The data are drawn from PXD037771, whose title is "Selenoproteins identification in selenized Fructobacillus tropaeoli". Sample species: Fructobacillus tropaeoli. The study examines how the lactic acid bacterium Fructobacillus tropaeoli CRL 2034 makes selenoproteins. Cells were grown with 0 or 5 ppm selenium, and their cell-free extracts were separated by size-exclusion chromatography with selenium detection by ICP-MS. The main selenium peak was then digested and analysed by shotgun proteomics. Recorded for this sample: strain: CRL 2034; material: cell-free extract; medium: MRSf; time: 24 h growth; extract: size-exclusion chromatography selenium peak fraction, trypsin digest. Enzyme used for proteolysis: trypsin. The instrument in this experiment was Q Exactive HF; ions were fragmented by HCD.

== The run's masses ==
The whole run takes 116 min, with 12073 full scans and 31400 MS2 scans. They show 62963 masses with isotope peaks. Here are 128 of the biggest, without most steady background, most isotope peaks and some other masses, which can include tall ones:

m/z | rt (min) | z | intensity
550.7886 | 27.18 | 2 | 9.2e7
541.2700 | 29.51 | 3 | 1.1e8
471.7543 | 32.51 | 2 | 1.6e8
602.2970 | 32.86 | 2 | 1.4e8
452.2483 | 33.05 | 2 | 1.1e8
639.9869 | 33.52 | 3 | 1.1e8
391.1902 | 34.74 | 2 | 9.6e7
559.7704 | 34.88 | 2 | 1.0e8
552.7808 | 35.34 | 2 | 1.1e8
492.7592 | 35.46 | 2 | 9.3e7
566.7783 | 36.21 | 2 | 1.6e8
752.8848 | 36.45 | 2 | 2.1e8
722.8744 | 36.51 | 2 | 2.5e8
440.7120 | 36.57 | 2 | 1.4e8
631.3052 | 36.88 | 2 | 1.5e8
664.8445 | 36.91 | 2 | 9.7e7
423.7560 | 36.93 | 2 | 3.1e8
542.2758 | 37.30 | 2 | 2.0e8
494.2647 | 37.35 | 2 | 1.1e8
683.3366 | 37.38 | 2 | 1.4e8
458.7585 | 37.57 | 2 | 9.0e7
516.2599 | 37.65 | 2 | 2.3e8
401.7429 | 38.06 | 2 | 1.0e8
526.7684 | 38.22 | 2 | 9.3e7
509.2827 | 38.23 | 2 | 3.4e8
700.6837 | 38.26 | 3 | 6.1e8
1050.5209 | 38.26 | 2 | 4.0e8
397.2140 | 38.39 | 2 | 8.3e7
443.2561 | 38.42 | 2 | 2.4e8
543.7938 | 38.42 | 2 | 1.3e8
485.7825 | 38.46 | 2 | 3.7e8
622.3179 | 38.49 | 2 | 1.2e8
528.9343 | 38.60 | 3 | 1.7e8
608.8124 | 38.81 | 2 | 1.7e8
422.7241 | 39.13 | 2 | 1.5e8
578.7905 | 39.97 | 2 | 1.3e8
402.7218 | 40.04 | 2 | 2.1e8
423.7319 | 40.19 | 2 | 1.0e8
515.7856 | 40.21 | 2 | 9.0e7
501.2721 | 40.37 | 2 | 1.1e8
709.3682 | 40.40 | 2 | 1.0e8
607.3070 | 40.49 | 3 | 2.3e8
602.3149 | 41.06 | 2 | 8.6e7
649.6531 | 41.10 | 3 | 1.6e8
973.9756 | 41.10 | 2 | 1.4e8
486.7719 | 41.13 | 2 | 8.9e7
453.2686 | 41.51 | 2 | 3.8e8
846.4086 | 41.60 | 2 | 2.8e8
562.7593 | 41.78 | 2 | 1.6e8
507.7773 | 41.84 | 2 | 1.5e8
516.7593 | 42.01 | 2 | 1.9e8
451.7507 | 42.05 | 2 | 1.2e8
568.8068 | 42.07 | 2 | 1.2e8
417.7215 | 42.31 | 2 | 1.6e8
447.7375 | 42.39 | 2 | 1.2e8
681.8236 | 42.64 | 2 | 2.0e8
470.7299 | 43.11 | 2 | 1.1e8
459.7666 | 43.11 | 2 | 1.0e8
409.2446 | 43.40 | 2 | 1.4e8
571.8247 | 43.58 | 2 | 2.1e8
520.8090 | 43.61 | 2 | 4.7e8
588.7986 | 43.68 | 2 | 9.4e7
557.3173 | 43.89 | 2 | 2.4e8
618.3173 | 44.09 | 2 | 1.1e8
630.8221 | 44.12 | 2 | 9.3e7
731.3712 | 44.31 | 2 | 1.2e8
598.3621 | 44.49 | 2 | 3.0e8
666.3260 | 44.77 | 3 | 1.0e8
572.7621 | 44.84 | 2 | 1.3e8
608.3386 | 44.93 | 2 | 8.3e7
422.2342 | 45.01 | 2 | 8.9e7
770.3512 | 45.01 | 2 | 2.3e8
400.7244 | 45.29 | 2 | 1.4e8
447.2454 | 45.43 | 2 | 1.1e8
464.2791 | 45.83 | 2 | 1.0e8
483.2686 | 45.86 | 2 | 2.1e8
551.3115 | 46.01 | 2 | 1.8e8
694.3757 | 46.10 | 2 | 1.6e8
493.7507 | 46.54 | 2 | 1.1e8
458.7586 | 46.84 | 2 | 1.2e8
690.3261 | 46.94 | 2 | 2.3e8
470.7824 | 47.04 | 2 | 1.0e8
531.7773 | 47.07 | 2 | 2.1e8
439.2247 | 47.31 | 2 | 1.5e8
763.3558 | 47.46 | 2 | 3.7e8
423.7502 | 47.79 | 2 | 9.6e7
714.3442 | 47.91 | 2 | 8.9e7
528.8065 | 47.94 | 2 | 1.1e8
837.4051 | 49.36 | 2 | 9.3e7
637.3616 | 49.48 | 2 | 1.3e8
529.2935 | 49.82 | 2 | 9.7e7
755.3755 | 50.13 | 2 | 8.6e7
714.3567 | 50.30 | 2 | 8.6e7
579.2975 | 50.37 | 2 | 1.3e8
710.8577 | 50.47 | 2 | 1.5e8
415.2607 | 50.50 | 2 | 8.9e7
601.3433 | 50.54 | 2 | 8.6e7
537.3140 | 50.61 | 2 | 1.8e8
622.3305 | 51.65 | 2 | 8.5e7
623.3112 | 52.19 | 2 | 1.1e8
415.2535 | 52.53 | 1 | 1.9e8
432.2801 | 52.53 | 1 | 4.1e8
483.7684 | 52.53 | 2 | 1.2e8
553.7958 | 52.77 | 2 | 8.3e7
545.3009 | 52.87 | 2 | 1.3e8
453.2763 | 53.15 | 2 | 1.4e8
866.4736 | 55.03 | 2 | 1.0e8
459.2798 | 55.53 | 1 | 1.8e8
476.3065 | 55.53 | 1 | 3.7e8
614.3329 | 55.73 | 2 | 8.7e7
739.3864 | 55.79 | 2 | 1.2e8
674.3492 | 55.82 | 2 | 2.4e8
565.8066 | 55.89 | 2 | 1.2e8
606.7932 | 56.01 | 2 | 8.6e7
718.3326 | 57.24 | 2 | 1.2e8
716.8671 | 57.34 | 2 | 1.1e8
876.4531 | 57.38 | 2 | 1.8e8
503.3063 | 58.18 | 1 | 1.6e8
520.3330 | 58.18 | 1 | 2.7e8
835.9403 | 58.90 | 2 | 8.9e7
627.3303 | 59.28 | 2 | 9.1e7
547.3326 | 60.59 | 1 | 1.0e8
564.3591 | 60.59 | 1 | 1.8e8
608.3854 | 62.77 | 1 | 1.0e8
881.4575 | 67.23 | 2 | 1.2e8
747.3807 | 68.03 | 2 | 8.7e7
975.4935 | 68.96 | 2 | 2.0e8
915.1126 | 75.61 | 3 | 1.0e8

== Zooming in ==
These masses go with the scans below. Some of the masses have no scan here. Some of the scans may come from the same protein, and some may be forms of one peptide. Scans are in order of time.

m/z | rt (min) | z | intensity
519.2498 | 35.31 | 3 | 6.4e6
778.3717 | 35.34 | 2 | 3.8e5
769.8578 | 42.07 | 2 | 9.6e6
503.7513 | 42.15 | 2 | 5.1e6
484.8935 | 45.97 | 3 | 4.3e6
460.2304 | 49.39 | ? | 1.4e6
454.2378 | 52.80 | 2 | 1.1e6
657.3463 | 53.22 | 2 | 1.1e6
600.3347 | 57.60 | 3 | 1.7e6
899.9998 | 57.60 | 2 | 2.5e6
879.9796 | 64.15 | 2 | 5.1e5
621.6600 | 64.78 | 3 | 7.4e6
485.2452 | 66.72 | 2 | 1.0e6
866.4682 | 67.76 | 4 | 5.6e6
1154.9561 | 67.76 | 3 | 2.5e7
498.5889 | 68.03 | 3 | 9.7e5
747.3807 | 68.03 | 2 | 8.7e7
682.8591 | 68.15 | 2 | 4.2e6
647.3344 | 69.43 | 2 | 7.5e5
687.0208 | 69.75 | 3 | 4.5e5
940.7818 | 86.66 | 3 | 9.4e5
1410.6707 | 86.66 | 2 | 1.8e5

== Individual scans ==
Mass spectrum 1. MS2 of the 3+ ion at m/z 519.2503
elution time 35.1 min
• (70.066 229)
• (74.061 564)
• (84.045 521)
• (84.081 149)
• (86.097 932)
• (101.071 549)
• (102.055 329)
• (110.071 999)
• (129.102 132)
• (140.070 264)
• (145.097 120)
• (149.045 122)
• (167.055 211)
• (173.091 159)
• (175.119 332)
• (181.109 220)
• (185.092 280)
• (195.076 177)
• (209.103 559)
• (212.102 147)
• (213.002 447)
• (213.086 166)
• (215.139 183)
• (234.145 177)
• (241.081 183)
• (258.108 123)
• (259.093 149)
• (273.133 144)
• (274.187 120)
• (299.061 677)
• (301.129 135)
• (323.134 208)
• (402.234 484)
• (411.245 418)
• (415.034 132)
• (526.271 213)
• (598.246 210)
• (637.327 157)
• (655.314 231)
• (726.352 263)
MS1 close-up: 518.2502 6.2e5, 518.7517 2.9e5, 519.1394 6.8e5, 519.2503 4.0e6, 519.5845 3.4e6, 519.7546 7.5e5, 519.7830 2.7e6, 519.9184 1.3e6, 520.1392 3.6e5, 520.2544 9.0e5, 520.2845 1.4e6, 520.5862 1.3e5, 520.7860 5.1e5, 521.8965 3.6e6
ID: QTQEELTAEDHVR
Posterior probability: 99%
Fragment annotation:
• (70.066 229) = none
• (74.061 564) = immonium T
• (84.045 521) = immonium E-H2O
• (84.081 149) = none
• (86.097 932) = immonium L/I
• (101.071 549) = a1+
• (102.055 329) = immonium E
• (110.071 999) = immonium H
• (129.102 132) = none
• (140.070 264) = none
• (145.097 120) = none
• (149.045 122) = none
• (167.055 211) = none
• (173.091 159) = none
• (175.119 332) = y1+
• (181.109 220) = none
• (185.092 280) = none
• (195.076 177) = none
• (209.103 559) = none
• (212.102 147) = b2-H2O+
• (213.002 447) = none
• (213.086 166) = b2-NH3+
• (215.139 183) = none
• (234.145 177) = none
• (241.081 183) = none
• (258.108 123) = none
• (259.093 149) = none
• (273.133 144) = none
• (274.187 120) = y2+
• (299.061 677) = none
• (301.129 135) = none
• (323.134 208) = none
• (402.234 484) = none
• (411.245 418) = y3+
• (415.034 132) = none
• (526.271 213) = y4+
• (598.246 210) = b5-H2O+
• (637.327 157) = none
• (655.314 231) = y5+
• (726.352 263) = y6+

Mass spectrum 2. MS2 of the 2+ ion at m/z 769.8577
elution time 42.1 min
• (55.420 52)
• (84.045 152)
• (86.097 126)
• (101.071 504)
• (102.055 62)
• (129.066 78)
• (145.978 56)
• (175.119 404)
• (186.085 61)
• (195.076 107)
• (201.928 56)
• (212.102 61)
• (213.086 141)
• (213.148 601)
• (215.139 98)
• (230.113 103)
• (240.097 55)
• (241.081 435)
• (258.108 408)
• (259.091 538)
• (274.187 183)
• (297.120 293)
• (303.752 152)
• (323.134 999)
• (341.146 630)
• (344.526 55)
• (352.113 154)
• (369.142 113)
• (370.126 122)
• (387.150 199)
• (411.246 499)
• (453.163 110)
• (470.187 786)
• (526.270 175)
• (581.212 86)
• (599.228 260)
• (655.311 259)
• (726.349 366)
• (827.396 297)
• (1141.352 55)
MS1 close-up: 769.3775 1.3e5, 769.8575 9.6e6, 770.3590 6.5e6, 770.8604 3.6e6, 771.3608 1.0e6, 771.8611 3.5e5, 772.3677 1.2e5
Compared with scan 1, the neutral mass is about 17.03 Da lighter. Shared peaks include that scan's y1+, y2+, y3+, y4+, y5+ and y6+.
ID: [Gln->pyro-Glu]-QTQEELTAEDHVR
Posterior probability: 99%
Fragment annotation:
• (55.420 52) = none
• (84.045 152) = a1+
• (86.097 126) = immonium L/I
• (101.071 504) = immonium Q
• (102.055 62) = immonium E
• (129.066 78) = none
• (145.978 56) = none
• (175.119 404) = y1+
• (186.085 61) = none
• (195.076 107) = b2-H2O+
• (201.928 56) = none
• (212.102 61) = int(TQ-H2O)
• (213.086 141) = b2+
• (213.148 601) = none
• (215.139 98) = int(LT)
• (230.113 103) = int(TQ)
• (240.097 55) = int(QE-H2O)
• (241.081 435) = int(EE-H2O)
• (258.108 408) = int(QE)
• (259.091 538) = int(EE)
• (274.187 183) = y2+
• (297.120 293) = none
• (303.752 152) = none
• (323.134 999) = b3-H2O+
• (341.146 630) = b3+
• (344.526 55) = none
• (352.113 154) = none
• (369.142 113) = int(QEE-H2O)
• (370.126 122) = none
• (387.150 199) = int(QEE)
• (411.246 499) = y3+
• (453.163 110) = b4-NH3+
• (470.187 786) = b4+
• (526.270 175) = y4+
• (581.212 86) = b5-H2O+
• (599.228 260) = b5+
• (655.311 259) = y5+
• (726.349 366) = y6+
• (827.396 297) = y7+
• (1141.352 55) = none

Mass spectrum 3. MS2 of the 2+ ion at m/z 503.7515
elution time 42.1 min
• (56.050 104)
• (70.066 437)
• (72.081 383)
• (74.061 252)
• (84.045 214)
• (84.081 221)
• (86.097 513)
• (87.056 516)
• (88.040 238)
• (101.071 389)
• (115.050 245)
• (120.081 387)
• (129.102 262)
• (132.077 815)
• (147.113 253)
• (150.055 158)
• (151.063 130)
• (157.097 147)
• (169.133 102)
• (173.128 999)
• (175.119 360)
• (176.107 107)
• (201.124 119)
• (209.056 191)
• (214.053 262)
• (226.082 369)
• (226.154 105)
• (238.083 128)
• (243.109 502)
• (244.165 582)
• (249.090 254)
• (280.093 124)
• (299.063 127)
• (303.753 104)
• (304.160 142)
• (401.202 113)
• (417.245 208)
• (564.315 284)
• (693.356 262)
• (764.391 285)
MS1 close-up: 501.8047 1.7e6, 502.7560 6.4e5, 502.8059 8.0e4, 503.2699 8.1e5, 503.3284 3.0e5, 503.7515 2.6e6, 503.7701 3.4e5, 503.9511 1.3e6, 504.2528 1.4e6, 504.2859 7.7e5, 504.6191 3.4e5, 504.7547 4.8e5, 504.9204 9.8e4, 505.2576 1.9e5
ID: NQAEFLER
Posterior probability: 99%
Fragment annotation:
• (56.050 104) = none
• (70.066 437) = none
• (72.081 383) = none
• (74.061 252) = none
• (84.045 214) = immonium E-H2O
• (84.081 221) = none
• (86.097 513) = immonium L/I
• (87.056 516) = a1+
• (88.040 238) = none
• (101.071 389) = immonium Q
• (115.050 245) = none
• (120.081 387) = immonium F
• (129.102 262) = none
• (132.077 815) = none
• (147.113 253) = none
• (150.055 158) = none
• (151.063 130) = none
• (157.097 147) = none
• (169.133 102) = none
• (173.128 999) = none
• (175.119 360) = y1+
• (176.107 107) = none
• (201.124 119) = none
• (209.056 191) = none
• (214.053 262) = none
• (226.082 369) = b2-NH3+
• (226.154 105) = none
• (238.083 128) = none
• (243.109 502) = b2+
• (244.165 582) = none
• (249.090 254) = none
• (280.093 124) = none
• (299.063 127) = none
• (303.753 104) = none
• (304.160 142) = y2+
• (401.202 113) = none
• (417.245 208) = y3+
• (564.315 284) = y4+
• (693.356 262) = y5+
• (764.391 285) = y6+

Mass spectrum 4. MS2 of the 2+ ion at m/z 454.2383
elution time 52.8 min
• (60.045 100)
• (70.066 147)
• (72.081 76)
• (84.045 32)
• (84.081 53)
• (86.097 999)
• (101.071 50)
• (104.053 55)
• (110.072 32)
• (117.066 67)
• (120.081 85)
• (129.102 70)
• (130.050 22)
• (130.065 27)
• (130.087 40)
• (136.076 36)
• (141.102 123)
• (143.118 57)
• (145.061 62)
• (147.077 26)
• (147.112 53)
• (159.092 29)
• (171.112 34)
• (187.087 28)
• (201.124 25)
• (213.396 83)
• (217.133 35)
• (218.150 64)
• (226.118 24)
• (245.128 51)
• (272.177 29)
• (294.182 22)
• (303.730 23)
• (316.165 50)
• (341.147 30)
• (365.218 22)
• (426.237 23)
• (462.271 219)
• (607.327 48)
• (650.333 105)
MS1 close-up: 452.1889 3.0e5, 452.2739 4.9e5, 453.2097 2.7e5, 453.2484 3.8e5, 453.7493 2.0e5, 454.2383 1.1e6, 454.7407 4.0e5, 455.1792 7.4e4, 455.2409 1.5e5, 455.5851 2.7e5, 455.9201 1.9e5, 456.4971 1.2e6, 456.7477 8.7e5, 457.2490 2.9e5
ID: SGLGMPFAK
Posterior probability: 99%
Fragment annotation:
• (60.045 100) = a1+
• (70.066 147) = immonium P
• (72.081 76) = none
• (84.045 32) = none
• (84.081 53) = immonium K-NH3
• (86.097 999) = immonium L/I
• (101.071 50) = none
• (104.053 55) = immonium M
• (110.072 32) = none
• (117.066 67) = a2+
• (120.081 85) = immonium F
• (129.102 70) = y1-H2O+
• (130.050 22) = none
• (130.065 27) = none
• (130.087 40) = y1-NH3+
• (136.076 36) = none
• (141.102 123) = none
• (143.118 57) = int(GL-CO)
• (145.061 62) = b2+
• (147.077 26) = none
• (147.112 53) = y1+
• (159.092 29) = none
• (171.112 34) = int(GL)
• (187.087 28) = none
• (201.124 25) = y2-NH3+
• (213.396 83) = none
• (217.133 35) = int(PF-CO)
• (218.150 64) = y2+
• (226.118 24) = none
• (245.128 51) = int(PF)
• (272.177 29) = none
• (294.182 22) = none
• (303.730 23) = none
• (316.165 50) = int(PFA)
• (341.147 30) = none
• (365.218 22) = y3+
• (426.237 23) = none
• (462.271 219) = y4+
• (607.327 48) = none
• (650.333 105) = y6+

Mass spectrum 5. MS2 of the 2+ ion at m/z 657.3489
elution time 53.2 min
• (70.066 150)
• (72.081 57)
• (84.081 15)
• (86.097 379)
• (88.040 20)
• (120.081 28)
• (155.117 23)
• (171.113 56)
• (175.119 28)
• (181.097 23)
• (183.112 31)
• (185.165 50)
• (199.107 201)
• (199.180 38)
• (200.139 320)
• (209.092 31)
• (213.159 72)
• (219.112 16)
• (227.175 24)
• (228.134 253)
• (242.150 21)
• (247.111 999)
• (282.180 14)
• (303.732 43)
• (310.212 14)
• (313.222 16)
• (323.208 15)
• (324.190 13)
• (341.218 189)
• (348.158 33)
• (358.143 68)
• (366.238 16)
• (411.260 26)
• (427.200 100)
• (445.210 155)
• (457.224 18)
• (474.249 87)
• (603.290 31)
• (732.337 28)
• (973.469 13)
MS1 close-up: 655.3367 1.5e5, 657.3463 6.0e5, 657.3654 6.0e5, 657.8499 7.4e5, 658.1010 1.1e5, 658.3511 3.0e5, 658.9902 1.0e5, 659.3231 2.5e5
ID: NLILQEEPMAR
Posterior probability: 99%
Fragment annotation:
• (70.066 150) = immonium P
• (72.081 57) = none
• (84.081 15) = none
• (86.097 379) = immonium L/I
• (88.040 20) = none
• (120.081 28) = none
• (155.117 23) = none
• (171.113 56) = none
• (175.119 28) = y1+
• (181.097 23) = none
• (183.112 31) = none
• (185.165 50) = none
• (199.107 201) = none
• (199.180 38) = int(LI-CO)
• (200.139 320) = a2+
• (209.092 31) = none
• (213.159 72) = none
• (219.112 16) = none
• (227.175 24) = int(LI)
• (228.134 253) = b2+
• (242.150 21) = int(LQ)
• (247.111 999) = none
• (282.180 14) = none
• (303.732 43) = none
• (310.212 14) = none
• (313.222 16) = a3+
• (323.208 15) = b3-H2O+
• (324.190 13) = b3-NH3+
• (341.218 189) = b3+
• (348.158 33) = none
• (358.143 68) = int(EPM)
• (366.238 16) = none
• (411.260 26) = none
• (427.200 100) = none
• (445.210 155) = none
• (457.224 18) = y4-NH3+
• (474.249 87) = y4+
• (603.290 31) = y5+
• (732.337 28) = y6+
• (973.469 13) = y8+

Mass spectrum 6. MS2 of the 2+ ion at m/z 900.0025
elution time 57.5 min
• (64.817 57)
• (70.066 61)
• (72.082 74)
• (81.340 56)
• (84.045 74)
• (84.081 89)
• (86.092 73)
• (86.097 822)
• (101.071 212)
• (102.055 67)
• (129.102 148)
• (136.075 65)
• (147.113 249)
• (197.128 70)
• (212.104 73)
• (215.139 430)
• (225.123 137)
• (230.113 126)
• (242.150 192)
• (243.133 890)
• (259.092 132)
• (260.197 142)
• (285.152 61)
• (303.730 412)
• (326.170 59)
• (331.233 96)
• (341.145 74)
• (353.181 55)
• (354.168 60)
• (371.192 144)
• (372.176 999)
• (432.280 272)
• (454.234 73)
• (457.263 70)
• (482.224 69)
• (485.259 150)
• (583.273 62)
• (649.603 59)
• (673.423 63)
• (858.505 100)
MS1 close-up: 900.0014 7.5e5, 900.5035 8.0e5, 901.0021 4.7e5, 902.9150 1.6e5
ID: IEELQTQVGQLQTALK
Posterior probability: 99%
Fragment annotation:
• (64.817 57) = none
• (70.066 61) = none
• (72.082 74) = immonium V
• (81.340 56) = none
• (84.045 74) = immonium E-H2O
• (84.081 89) = immonium K-NH3
• (86.092 73) = none
• (86.097 822) = immonium L/I
• (101.071 212) = immonium Q
• (102.055 67) = immonium E
• (129.102 148) = y1-H2O+
• (136.075 65) = none
• (147.113 249) = y1+
• (197.128 70) = none
• (212.104 73) = int(QT-H2O)
• (215.139 430) = a2+
• (225.123 137) = b2-H2O+
• (230.113 126) = int(QT)
• (242.150 192) = int(LQ)
• (243.133 890) = b2+
• (259.092 132) = int(EE)
• (260.197 142) = y2+
• (285.152 61) = none
• (303.730 412) = none
• (326.170 59) = none
• (331.233 96) = y3+
• (341.145 74) = none
• (353.181 55) = int(ELQ-H2O)
• (354.168 60) = b3-H2O+
• (371.192 144) = int(ELQ)
• (372.176 999) = b3+
• (432.280 272) = y4+
• (454.234 73) = none
• (457.263 70) = a4+
• (482.224 69) = none
• (485.259 150) = b4+
• (583.273 62) = none
• (649.603 59) = none
• (673.423 63) = y6+
• (858.505 100) = y8+

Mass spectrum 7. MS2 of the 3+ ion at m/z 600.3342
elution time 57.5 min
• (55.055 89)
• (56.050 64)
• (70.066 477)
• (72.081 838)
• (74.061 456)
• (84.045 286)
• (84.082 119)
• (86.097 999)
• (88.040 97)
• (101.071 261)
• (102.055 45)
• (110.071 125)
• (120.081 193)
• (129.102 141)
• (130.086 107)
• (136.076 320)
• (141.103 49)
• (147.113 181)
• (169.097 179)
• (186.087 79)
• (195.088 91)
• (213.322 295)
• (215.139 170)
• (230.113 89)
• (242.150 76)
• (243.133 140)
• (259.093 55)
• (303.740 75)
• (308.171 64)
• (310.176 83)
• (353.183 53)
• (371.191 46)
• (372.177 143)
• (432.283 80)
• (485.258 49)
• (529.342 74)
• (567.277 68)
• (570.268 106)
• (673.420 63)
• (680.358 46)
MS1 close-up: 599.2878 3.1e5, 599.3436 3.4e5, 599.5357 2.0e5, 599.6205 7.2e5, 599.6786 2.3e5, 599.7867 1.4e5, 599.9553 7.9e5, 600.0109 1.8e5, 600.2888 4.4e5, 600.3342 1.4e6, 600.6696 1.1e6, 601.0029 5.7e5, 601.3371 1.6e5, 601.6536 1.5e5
The same neutral mass as scan 6, in a different charge state and at about the same time. Recurring here: that scan's b2+, b3+, b4+, y1+, y4+ and y6+.
ID: IEELQTQVGQLQTALK
Posterior probability: 90%
Fragment annotation:
• (55.055 89) = none
• (56.050 64) = none
• (70.066 477) = none
• (72.081 838) = immonium V
• (74.061 456) = y1++
• (84.045 286) = immonium E-H2O
• (84.082 119) = immonium K-NH3
• (86.097 999) = immonium L/I
• (88.040 97) = none
• (101.071 261) = immonium Q
• (102.055 45) = immonium E
• (110.071 125) = none
• (120.081 193) = none
• (129.102 141) = y1-H2O+
• (130.086 107) = y1-NH3+
• (136.076 320) = none
• (141.103 49) = none
• (147.113 181) = y1+
• (169.097 179) = none
• (186.087 79) = int(GQ)
• (195.088 91) = none
• (213.322 295) = none
• (215.139 170) = a2+
• (230.113 89) = int(QT)
• (242.150 76) = int(LQ)
• (243.133 140) = b2+
• (259.093 55) = int(EE)
• (303.740 75) = none
• (308.171 64) = none
• (310.176 83) = none
• (353.183 53) = int(ELQ-H2O)
• (371.191 46) = int(ELQ)
• (372.177 143) = b3+
• (432.283 80) = y4+
• (485.258 49) = b4+
• (529.342 74) = none
• (567.277 68) = none
• (570.268 106) = none
• (673.420 63) = y6+
• (680.358 46) = none

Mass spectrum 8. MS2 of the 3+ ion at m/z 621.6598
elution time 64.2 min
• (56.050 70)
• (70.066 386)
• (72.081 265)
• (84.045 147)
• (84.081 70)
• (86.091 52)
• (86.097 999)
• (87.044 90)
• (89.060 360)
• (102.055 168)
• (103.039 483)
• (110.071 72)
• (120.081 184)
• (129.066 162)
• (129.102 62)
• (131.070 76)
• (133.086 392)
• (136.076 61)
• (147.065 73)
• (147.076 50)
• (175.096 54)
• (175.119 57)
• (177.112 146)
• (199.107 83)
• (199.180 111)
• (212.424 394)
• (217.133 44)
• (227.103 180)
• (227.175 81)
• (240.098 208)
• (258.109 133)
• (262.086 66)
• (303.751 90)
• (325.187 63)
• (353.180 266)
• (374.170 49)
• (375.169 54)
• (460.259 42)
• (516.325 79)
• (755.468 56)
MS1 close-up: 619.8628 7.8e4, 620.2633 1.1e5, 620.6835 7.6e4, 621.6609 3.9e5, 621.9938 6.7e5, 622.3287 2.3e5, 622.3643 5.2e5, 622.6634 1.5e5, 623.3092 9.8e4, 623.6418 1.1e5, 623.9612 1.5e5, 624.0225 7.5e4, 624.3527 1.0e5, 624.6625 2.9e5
ID: EQLIFPEIDFDKVNR
Posterior probability: 60%
Fragment annotation:
• (56.050 70) = none
• (70.066 386) = immonium P
• (72.081 265) = immonium V
• (84.045 147) = immonium E-H2O
• (84.081 70) = immonium K-NH3
• (86.091 52) = none
• (86.097 999) = immonium L/I
• (87.044 90) = none
• (89.060 360) = none
• (102.055 168) = a1+
• (103.039 483) = none
• (110.071 72) = none
• (120.081 184) = immonium F
• (129.066 162) = none
• (129.102 62) = none
• (131.070 76) = none
• (133.086 392) = none
• (136.076 61) = none
• (147.065 73) = none
• (147.076 50) = none
• (175.096 54) = none
• (175.119 57) = y1+
• (177.112 146) = none
• (199.107 83) = int(PE-CO)
• (199.180 111) = int(LI-CO)
• (212.424 394) = none
• (217.133 44) = none
• (227.103 180) = int(PE)
• (227.175 81) = int(LI)
• (240.098 208) = b2-H2O+
• (258.109 133) = b2+
• (262.086 66) = none
• (303.751 90) = none
• (325.187 63) = none
• (353.180 266) = b3-H2O+
• (374.170 49) = int(FPE)
• (375.169 54) = none
• (460.259 42) = none
• (516.325 79) = y4+
• (755.468 56) = none

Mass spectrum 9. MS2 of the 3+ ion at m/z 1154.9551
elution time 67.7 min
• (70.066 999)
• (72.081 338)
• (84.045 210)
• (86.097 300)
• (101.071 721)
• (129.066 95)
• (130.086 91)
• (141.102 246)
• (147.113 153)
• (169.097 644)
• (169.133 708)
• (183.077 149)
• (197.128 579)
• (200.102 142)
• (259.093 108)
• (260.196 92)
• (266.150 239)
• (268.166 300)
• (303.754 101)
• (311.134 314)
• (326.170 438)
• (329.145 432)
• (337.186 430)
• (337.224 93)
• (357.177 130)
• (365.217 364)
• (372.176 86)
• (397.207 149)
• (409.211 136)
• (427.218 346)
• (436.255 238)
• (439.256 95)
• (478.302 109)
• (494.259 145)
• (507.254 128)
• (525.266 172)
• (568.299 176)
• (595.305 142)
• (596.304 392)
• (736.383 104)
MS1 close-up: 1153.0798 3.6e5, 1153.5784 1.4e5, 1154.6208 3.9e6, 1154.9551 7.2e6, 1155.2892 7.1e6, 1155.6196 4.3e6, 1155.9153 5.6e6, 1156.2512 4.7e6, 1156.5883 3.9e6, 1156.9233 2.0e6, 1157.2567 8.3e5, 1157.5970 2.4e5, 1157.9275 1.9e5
ID: EAQPVAPAPVIEEVPAPAPVETPSATPTNLDLIK selected as M+1
Posterior probability: 60%
Fragment annotation:
• (70.066 999) = immonium P
• (72.081 338) = immonium V
• (84.045 210) = immonium E-H2O
• (86.097 300) = immonium L/I
• (101.071 721) = immonium Q
• (129.066 95) = none
• (130.086 91) = y1-NH3+
• (141.102 246) = none
• (147.113 153) = y1+
• (169.097 644) = none
• (169.133 708) = none
• (183.077 149) = b2-H2O+
• (197.128 579) = none
• (200.102 142) = none
• (259.093 108) = none
• (260.196 92) = y2+
• (266.150 239) = int(PAP)
• (268.166 300) = int(PVA)
• (303.754 101) = none
• (311.134 314) = b3-H2O+
• (326.170 438) = int(EVP)
• (329.145 432) = b3+
• (337.186 430) = int(APAP)
• (337.224 93) = none
• (357.177 130) = int(TPSA)
• (365.217 364) = int(PVAP)
• (372.176 86) = int(IEE)
• (397.207 149) = int(EVPA)
• (409.211 136) = none
• (427.218 346) = int(PVET)
• (436.255 238) = int(PVAPA)
• (439.256 95) = int(PVIE)
• (478.302 109) = int(PAPVI)
• (494.259 145) = int(PAPVE)
• (507.254 128) = b5-H2O+
• (525.266 172) = b5+
• (568.299 176) = int(PVIEE)
• (595.305 142) = int(PAPVET)
• (596.304 392) = b6+
• (736.383 104) = none

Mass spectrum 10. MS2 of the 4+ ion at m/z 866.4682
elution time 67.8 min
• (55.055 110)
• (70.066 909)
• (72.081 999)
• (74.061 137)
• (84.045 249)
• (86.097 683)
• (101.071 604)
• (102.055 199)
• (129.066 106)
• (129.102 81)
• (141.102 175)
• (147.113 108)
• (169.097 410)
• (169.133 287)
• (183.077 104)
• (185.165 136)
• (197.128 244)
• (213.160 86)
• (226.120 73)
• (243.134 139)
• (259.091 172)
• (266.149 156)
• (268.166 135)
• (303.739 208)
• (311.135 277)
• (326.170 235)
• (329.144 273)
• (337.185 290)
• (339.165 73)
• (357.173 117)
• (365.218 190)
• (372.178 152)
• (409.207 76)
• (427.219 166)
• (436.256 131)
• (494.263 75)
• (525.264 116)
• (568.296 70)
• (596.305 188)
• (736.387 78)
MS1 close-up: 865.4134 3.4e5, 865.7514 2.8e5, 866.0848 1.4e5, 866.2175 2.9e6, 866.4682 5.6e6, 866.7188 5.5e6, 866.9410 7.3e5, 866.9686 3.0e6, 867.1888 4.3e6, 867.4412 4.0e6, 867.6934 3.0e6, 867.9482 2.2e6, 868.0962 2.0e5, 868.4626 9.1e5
ID: EAQPVAPAPVIEEVPAPAPVETPSATPTNLDLIK selected as M+1
Posterior probability: 50%
Fragment annotation:
• (55.055 110) = none
• (70.066 909) = immonium P
• (72.081 999) = immonium V
• (74.061 137) = y1++
• (84.045 249) = immonium E-H2O
• (86.097 683) = immonium L/I
• (101.071 604) = immonium Q
• (102.055 199) = a1+
• (129.066 106) = none
• (129.102 81) = y1-H2O+
• (141.102 175) = int(AP-CO)
• (147.113 108) = y1+
• (169.097 410) = int(AP)
• (169.133 287) = int(PV-CO)
• (183.077 104) = b2-H2O+
• (185.165 136) = int(VI-CO)
• (197.128 244) = int(PV)
• (213.160 86) = int(VI)
• (226.120 73) = int(QP)
• (243.134 139) = int(IE)
• (259.091 172) = int(EE)
• (266.149 156) = int(PAP)
• (268.166 135) = int(PVA)
• (303.739 208) = none
• (311.135 277) = b3-H2O+
• (326.170 235) = int(EVP)
• (329.144 273) = b3+
• (337.185 290) = int(APAP)
• (339.165 73) = none
• (357.173 117) = none
• (365.218 190) = int(PVAP)
• (372.178 152) = int(IEE)
• (409.207 76) = none
• (427.219 166) = int(PVET)
• (436.256 131) = int(PVAPA)
• (494.263 75) = int(PAPVE)
• (525.264 116) = b5+
• (568.296 70) = int(PVIEE)
• (596.305 188) = b6+
• (736.387 78) = none

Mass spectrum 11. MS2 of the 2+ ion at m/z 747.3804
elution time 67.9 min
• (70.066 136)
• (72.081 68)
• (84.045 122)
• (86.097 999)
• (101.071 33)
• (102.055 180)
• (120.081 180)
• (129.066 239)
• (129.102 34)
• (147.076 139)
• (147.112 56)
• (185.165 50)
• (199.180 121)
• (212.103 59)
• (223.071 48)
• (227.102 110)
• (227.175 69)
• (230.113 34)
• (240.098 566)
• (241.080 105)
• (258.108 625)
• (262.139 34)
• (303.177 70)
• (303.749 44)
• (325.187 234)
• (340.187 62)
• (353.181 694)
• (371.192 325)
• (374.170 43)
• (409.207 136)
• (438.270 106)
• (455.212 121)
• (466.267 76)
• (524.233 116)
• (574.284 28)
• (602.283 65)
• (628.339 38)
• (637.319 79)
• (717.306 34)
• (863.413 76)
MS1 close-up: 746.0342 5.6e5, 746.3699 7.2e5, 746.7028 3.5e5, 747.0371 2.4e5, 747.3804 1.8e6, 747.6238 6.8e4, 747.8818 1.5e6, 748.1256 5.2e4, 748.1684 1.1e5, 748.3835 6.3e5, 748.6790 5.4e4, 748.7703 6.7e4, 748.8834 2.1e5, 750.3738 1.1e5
ID: EQLIFPEIDFDK
Posterior probability: 99%
Fragment annotation:
• (70.066 136) = immonium P
• (72.081 68) = none
• (84.045 122) = immonium E-H2O
• (86.097 999) = immonium L/I
• (101.071 33) = immonium Q
• (102.055 180) = a1+
• (120.081 180) = immonium F
• (129.066 239) = none
• (129.102 34) = y1-H2O+
• (147.076 139) = none
• (147.112 56) = y1+
• (185.165 50) = none
• (199.180 121) = int(LI-CO)
• (212.103 59) = none
• (223.071 48) = none
• (227.102 110) = int(PE)
• (227.175 69) = int(LI)
• (230.113 34) = a2+
• (240.098 566) = b2-H2O+
• (241.080 105) = b2-NH3+
• (258.108 625) = b2+
• (262.139 34) = y2+
• (303.177 70) = none
• (303.749 44) = none
• (325.187 234) = none
• (340.187 62) = int(PEI)
• (353.181 694) = b3-H2O+
• (371.192 325) = b3+
• (374.170 43) = int(FPE)
• (409.207 136) = y3+
• (438.270 106) = none
• (455.212 121) = int(PEID)
• (466.267 76) = b4-H2O+
• (524.233 116) = y4+
• (574.284 28) = none
• (602.283 65) = int(PEIDF)
• (628.339 38) = none
• (637.319 79) = y5+
• (717.306 34) = int(PEIDFD)
• (863.413 76) = y7+

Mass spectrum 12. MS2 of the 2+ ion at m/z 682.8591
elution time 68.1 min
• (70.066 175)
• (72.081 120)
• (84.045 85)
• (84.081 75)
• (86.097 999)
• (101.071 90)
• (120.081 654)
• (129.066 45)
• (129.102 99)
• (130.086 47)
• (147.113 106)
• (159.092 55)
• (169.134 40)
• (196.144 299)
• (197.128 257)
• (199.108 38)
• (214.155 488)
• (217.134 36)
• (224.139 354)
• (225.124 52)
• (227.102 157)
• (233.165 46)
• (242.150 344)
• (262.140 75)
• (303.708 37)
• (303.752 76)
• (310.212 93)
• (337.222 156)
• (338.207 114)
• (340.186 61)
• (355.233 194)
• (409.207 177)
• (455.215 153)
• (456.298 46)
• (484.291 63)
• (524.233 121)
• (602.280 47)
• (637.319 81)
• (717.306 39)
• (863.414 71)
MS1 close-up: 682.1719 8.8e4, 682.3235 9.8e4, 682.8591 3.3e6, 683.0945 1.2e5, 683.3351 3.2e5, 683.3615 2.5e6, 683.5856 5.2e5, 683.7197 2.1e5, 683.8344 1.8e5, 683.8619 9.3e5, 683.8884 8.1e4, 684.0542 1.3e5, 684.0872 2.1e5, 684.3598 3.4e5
Compared with scan 11, this peptide measures about 129.04 Da lighter. Shared peaks include scan 11's y1+, y2+, y3+, y4+, y5+ and y7+. Moved by the same mass: that scan's b3+ to 242.150 (b2+ here).
ID: QLIFPEIDFDK
Posterior probability: 99%
Fragment annotation:
• (70.066 175) = immonium P
• (72.081 120) = none
• (84.045 85) = immonium E-H2O
• (84.081 75) = immonium K-NH3
• (86.097 999) = immonium L/I
• (101.071 90) = a1+
• (120.081 654) = immonium F
• (129.066 45) = none
• (129.102 99) = y1-H2O+
• (130.086 47) = y1-NH3+
• (147.113 106) = y1+
• (159.092 55) = none
• (169.134 40) = none
• (196.144 299) = none
• (197.128 257) = none
• (199.108 38) = int(PE-CO)
• (214.155 488) = a2+
• (217.134 36) = none
• (224.139 354) = b2-H2O+
• (225.124 52) = b2-NH3+
• (227.102 157) = int(PE)
• (233.165 46) = none
• (242.150 344) = b2+
• (262.140 75) = y2+
• (303.708 37) = none
• (303.752 76) = none
• (310.212 93) = none
• (337.222 156) = b3-H2O+
• (338.207 114) = b3-NH3+
• (340.186 61) = int(PEI)
• (355.233 194) = b3+
• (409.207 177) = y3+
• (455.215 153) = int(PEID)
• (456.298 46) = none
• (484.291 63) = b4-H2O+
• (524.233 121) = y4+
• (602.280 47) = int(PEIDF)
• (637.319 81) = y5+
• (717.306 39) = int(PEIDFD)
• (863.414 71) = y7+

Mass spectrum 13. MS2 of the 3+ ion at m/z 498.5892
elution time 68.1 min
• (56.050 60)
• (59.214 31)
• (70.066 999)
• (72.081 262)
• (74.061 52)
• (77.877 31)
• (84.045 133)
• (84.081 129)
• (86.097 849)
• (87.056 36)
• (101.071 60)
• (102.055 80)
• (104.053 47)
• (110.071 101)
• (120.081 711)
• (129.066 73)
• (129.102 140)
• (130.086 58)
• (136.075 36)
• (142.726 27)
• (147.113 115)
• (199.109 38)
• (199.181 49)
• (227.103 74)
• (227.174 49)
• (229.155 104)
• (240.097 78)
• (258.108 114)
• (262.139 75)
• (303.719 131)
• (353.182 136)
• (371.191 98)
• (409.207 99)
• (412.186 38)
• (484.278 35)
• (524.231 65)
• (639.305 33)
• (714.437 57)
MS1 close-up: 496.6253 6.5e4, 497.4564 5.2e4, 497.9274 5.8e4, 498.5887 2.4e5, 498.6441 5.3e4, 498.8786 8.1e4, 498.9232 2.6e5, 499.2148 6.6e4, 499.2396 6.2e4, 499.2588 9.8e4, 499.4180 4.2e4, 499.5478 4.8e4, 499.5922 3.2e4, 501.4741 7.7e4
The same neutral mass as scan 11, in a different charge state and at about the same time. Recurring here: that scan's b2+, b3+, y1+, y2+, y3+ and y4+.
ID: EQLIFPEIDFDK
Posterior probability: 99%
Fragment annotation:
• (56.050 60) = none
• (59.214 31) = none
• (70.066 999) = immonium P
• (72.081 262) = none
• (74.061 52) = y1++
• (77.877 31) = none
• (84.045 133) = immonium E-H2O
• (84.081 129) = immonium K-NH3
• (86.097 849) = immonium L/I
• (87.056 36) = none
• (101.071 60) = immonium Q
• (102.055 80) = a1+
• (104.053 47) = none
• (110.071 101) = none
• (120.081 711) = immonium F
• (129.066 73) = none
• (129.102 140) = y1-H2O+
• (130.086 58) = y1-NH3+
• (136.075 36) = none
• (142.726 27) = none
• (147.113 115) = y1+
• (199.109 38) = int(PE-CO)
• (199.181 49) = int(LI-CO)
• (227.103 74) = int(PE)
• (227.174 49) = int(LI)
• (229.155 104) = none
• (240.097 78) = b2-H2O+
• (258.108 114) = b2+
• (262.139 75) = y2+
• (303.719 131) = none
• (353.182 136) = b3-H2O+
• (371.191 98) = b3+
• (409.207 99) = y3+
• (412.186 38) = none
• (484.278 35) = b4+
• (524.231 65) = y4+
• (639.305 33) = none
• (714.437 57) = none

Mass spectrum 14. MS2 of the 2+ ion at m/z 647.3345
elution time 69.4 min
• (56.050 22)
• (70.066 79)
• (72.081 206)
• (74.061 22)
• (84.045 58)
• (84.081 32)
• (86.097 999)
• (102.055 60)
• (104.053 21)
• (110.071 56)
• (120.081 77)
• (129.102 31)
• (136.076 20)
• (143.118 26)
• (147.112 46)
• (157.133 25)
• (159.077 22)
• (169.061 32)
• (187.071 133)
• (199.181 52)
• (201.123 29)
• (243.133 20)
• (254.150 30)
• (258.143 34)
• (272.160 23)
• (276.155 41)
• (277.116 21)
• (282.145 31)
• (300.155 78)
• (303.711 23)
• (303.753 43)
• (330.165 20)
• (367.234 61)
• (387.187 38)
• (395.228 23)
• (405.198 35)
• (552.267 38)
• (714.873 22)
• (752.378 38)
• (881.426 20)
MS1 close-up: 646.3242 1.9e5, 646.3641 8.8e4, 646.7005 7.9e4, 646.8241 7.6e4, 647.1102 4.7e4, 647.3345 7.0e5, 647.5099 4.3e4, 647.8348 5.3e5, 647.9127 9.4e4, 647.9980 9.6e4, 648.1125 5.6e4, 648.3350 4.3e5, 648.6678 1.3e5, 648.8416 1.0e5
ID: EGLIESLFEEK
Posterior probability: 99%
Fragment annotation:
• (56.050 22) = none
• (70.066 79) = none
• (72.081 206) = none
• (74.061 22) = none
• (84.045 58) = immonium E-H2O
• (84.081 32) = immonium K-NH3
• (86.097 999) = immonium L/I
• (102.055 60) = a1+
• (104.053 21) = none
• (110.071 56) = none
• (120.081 77) = immonium F
• (129.102 31) = y1-H2O+
• (136.076 20) = none
• (143.118 26) = none
• (147.112 46) = y1+
• (157.133 25) = none
• (159.077 22) = a2+
• (169.061 32) = b2-H2O+
• (187.071 133) = b2+
• (199.181 52) = none
• (201.123 29) = int(SL)
• (243.133 20) = int(IE)
• (254.150 30) = none
• (258.143 34) = y2-H2O+
• (272.160 23) = a3+
• (276.155 41) = y2+
• (277.116 21) = int(FE)
• (282.145 31) = b3-H2O+
• (300.155 78) = b3+
• (303.711 23) = none
• (303.753 43) = none
• (330.165 20) = int(IES)
• (367.234 61) = none
• (387.187 38) = y3-H2O+
• (395.228 23) = b4-H2O+
• (405.198 35) = y3+
• (552.267 38) = y4+
• (714.873 22) = none
• (752.378 38) = y6+
• (881.426 20) = y7+

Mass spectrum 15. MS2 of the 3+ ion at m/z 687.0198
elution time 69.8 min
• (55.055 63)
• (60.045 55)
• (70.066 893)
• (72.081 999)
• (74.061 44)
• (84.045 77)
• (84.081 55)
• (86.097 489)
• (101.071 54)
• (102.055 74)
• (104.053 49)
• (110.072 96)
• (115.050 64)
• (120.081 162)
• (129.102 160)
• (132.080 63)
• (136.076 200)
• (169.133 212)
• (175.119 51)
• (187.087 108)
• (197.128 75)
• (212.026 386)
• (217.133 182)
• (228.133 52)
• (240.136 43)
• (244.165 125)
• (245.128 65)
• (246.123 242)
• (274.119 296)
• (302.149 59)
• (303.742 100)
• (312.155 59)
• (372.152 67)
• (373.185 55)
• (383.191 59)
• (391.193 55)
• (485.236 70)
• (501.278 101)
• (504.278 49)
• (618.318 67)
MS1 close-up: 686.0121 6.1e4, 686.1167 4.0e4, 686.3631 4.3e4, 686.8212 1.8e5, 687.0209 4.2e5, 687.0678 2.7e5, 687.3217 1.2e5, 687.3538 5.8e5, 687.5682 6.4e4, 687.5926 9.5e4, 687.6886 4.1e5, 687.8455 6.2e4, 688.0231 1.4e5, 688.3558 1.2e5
ID: N[Deamidated]GQALAEVSVPFGAVNLSER
Posterior probability: 60%
Fragment annotation:
• (55.055 63) = none
• (60.045 55) = immonium S
• (70.066 893) = immonium P
• (72.081 999) = immonium V
• (74.061 44) = none
• (84.045 77) = immonium E-H2O
• (84.081 55) = none
• (86.097 489) = immonium L/I
• (101.071 54) = immonium Q
• (102.055 74) = immonium E
• (104.053 49) = none
• (110.072 96) = none
• (115.050 64) = none
• (120.081 162) = immonium F
• (129.102 160) = none
• (132.080 63) = none
• (136.076 200) = none
• (169.133 212) = int(VP-CO)
• (175.119 51) = y1+
• (187.087 108) = none
• (197.128 75) = int(VP)
• (212.026 386) = none
• (217.133 182) = int(PF-CO)
• (228.133 52) = int(NL)
• (240.136 43) = none
• (244.165 125) = none
• (245.128 65) = int(PF)
• (246.123 242) = none
• (274.119 296) = none
• (302.149 59) = int(PFG)
• (303.742 100) = none
• (312.155 59) = none
• (372.152 67) = b4+
• (373.185 55) = y3-H2O+
• (383.191 59) = none
• (391.193 55) = y3+
• (485.236 70) = b5+
• (501.278 101) = none
• (504.278 49) = y4+
• (618.318 67) = y5+

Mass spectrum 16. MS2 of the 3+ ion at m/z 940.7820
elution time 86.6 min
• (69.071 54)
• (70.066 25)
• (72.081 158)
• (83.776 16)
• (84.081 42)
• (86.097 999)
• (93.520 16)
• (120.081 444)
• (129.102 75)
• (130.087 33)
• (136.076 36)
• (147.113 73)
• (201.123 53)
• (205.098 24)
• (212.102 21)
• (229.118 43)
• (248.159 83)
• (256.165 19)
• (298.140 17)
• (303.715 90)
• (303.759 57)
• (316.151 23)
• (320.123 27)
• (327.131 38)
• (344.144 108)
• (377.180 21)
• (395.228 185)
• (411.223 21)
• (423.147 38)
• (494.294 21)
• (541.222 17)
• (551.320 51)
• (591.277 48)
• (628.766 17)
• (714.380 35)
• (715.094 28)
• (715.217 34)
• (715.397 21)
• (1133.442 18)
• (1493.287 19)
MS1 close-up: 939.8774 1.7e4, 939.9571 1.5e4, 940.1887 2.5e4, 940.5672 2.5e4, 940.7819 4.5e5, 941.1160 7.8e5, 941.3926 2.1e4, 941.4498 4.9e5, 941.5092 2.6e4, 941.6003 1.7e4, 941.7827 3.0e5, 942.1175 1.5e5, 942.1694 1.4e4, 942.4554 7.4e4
ID: VGVGYDPNDVDGFLDDIISDYGVFTK
Posterior probability: 90%
Fragment annotation:
• (69.071 54) = none
• (70.066 25) = immonium P
• (72.081 158) = immonium V
• (83.776 16) = none
• (84.081 42) = immonium K-NH3
• (86.097 999) = immonium L/I
• (93.520 16) = none
• (120.081 444) = immonium F
• (129.102 75) = a2+
• (130.087 33) = y1-NH3+
• (136.076 36) = immonium Y
• (147.113 73) = y1+
• (201.123 53) = int(IS)
• (205.098 24) = int(GF)
• (212.102 21) = int(PN)
• (229.118 43) = int(LD)
• (248.159 83) = y2+
• (256.165 19) = b3+
• (298.140 17) = int(ISD-H2O)
• (303.715 90) = none
• (303.759 57) = none
• (316.151 23) = int(ISD)
• (320.123 27) = int(DGF)
• (327.131 38) = int(DPN)
• (344.144 108) = int(LDD)
• (377.180 21) = int(GVGY)
• (395.228 185) = y3+
• (411.223 21) = none
• (423.147 38) = int(SDYG)
• (494.294 21) = y4+
• (541.222 17) = int(PNDVD)
• (551.320 51) = y5+
• (591.277 48) = b6+
• (628.766 17) = none
• (714.380 35) = y6+
• (715.094 28) = none
• (715.217 34) = none
• (715.397 21) = none
• (1133.442 18) = none
• (1493.287 19) = none

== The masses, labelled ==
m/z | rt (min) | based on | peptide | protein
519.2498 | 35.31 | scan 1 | QTQEELTAEDHVR | Interacts with FtsZ and MinD (DivIVA) (A0ABM9MRQ7)
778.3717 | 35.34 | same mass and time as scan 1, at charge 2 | QTQEELTAEDHVR | Interacts with FtsZ and MinD (DivIVA) (A0ABM9MRQ7)
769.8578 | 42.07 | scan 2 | [Gln->pyro-Glu]-QTQEELTAEDHVR | Interacts with FtsZ and MinD (DivIVA) (A0ABM9MRQ7)
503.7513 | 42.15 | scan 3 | NQAEFLER | Exopolyphosphatase (A0A3F3H3A6)
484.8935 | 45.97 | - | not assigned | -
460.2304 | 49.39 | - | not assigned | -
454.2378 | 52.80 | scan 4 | SGLGMPFAK | rplE
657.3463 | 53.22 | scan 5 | NLILQEEPMAR | Exopolyphosphatase (A0A3F3H3A6)
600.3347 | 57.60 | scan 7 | IEELQTQVGQLQTALK | Interacts with FtsZ and MinD (DivIVA) (A0ABM9MRQ7)
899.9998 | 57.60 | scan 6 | IEELQTQVGQLQTALK | Interacts with FtsZ and MinD (DivIVA) (A0ABM9MRQ7)
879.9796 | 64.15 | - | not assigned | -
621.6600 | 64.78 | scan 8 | EQLIFPEIDFDKVNR (uncertain) | rplE, if the peptide is right
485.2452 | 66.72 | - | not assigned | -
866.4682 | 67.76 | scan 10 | EAQPVAPAPVIEEVPAPAPVETPSATPTNLDLIK selected as M+1 (only a guess) | Interacts with FtsZ and MinD (DivIVA) (A0ABM9MRQ7), if the peptide is right
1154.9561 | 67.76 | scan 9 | EAQPVAPAPVIEEVPAPAPVETPSATPTNLDLIK selected as M+1 (uncertain) | Interacts with FtsZ and MinD (DivIVA) (A0ABM9MRQ7), if the peptide is right
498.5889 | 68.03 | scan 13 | EQLIFPEIDFDK | rplE
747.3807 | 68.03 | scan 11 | EQLIFPEIDFDK | rplE
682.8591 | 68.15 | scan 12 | QLIFPEIDFDK | rplE
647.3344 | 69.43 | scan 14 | EGLIESLFEEK | Exopolyphosphatase (A0A3F3H3A6)
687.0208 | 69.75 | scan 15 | N[Deamidated]GQALAEVSVPFGAVNLSER (uncertain) | Exopolyphosphatase (A0A3F3H3A6), if the peptide is right
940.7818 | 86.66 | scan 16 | VGVGYDPNDVDGFLDDIISDYGVFTK | Interacts with FtsZ and MinD (DivIVA) (A0ABM9MRQ7)
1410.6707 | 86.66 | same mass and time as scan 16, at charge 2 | VGVGYDPNDVDGFLDDIISDYGVFTK | Interacts with FtsZ and MinD (DivIVA) (A0ABM9MRQ7)

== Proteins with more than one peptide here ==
- Scans 1, 2, 6, 7 and 16: 3 peptides of Interacts with FtsZ and MinD (DivIVA) (R53137_KAKDMLNK_00544, A0ABM9MRQ7). These scans cover residues 21-46 and 48-76 of its 127 residues. Scans 9 and 10 may belong here too.
- Scans 3, 5 and 14: 3 peptides of Exopolyphosphatase (FTRO_0041490, A0A3F3H3A6). These scans cover residues 48-58, 91-98 and 299-309 of its 314 residues. Scan 15 may belong here too.
- Scans 4, 11, 12 and 13: 3 peptides of Large ribosomal subunit protein uL5 (rplE, A0A3F3HBK9). These scans cover residues 135-146 and 172-180 of its 180 residues. Scan 8 may belong here too.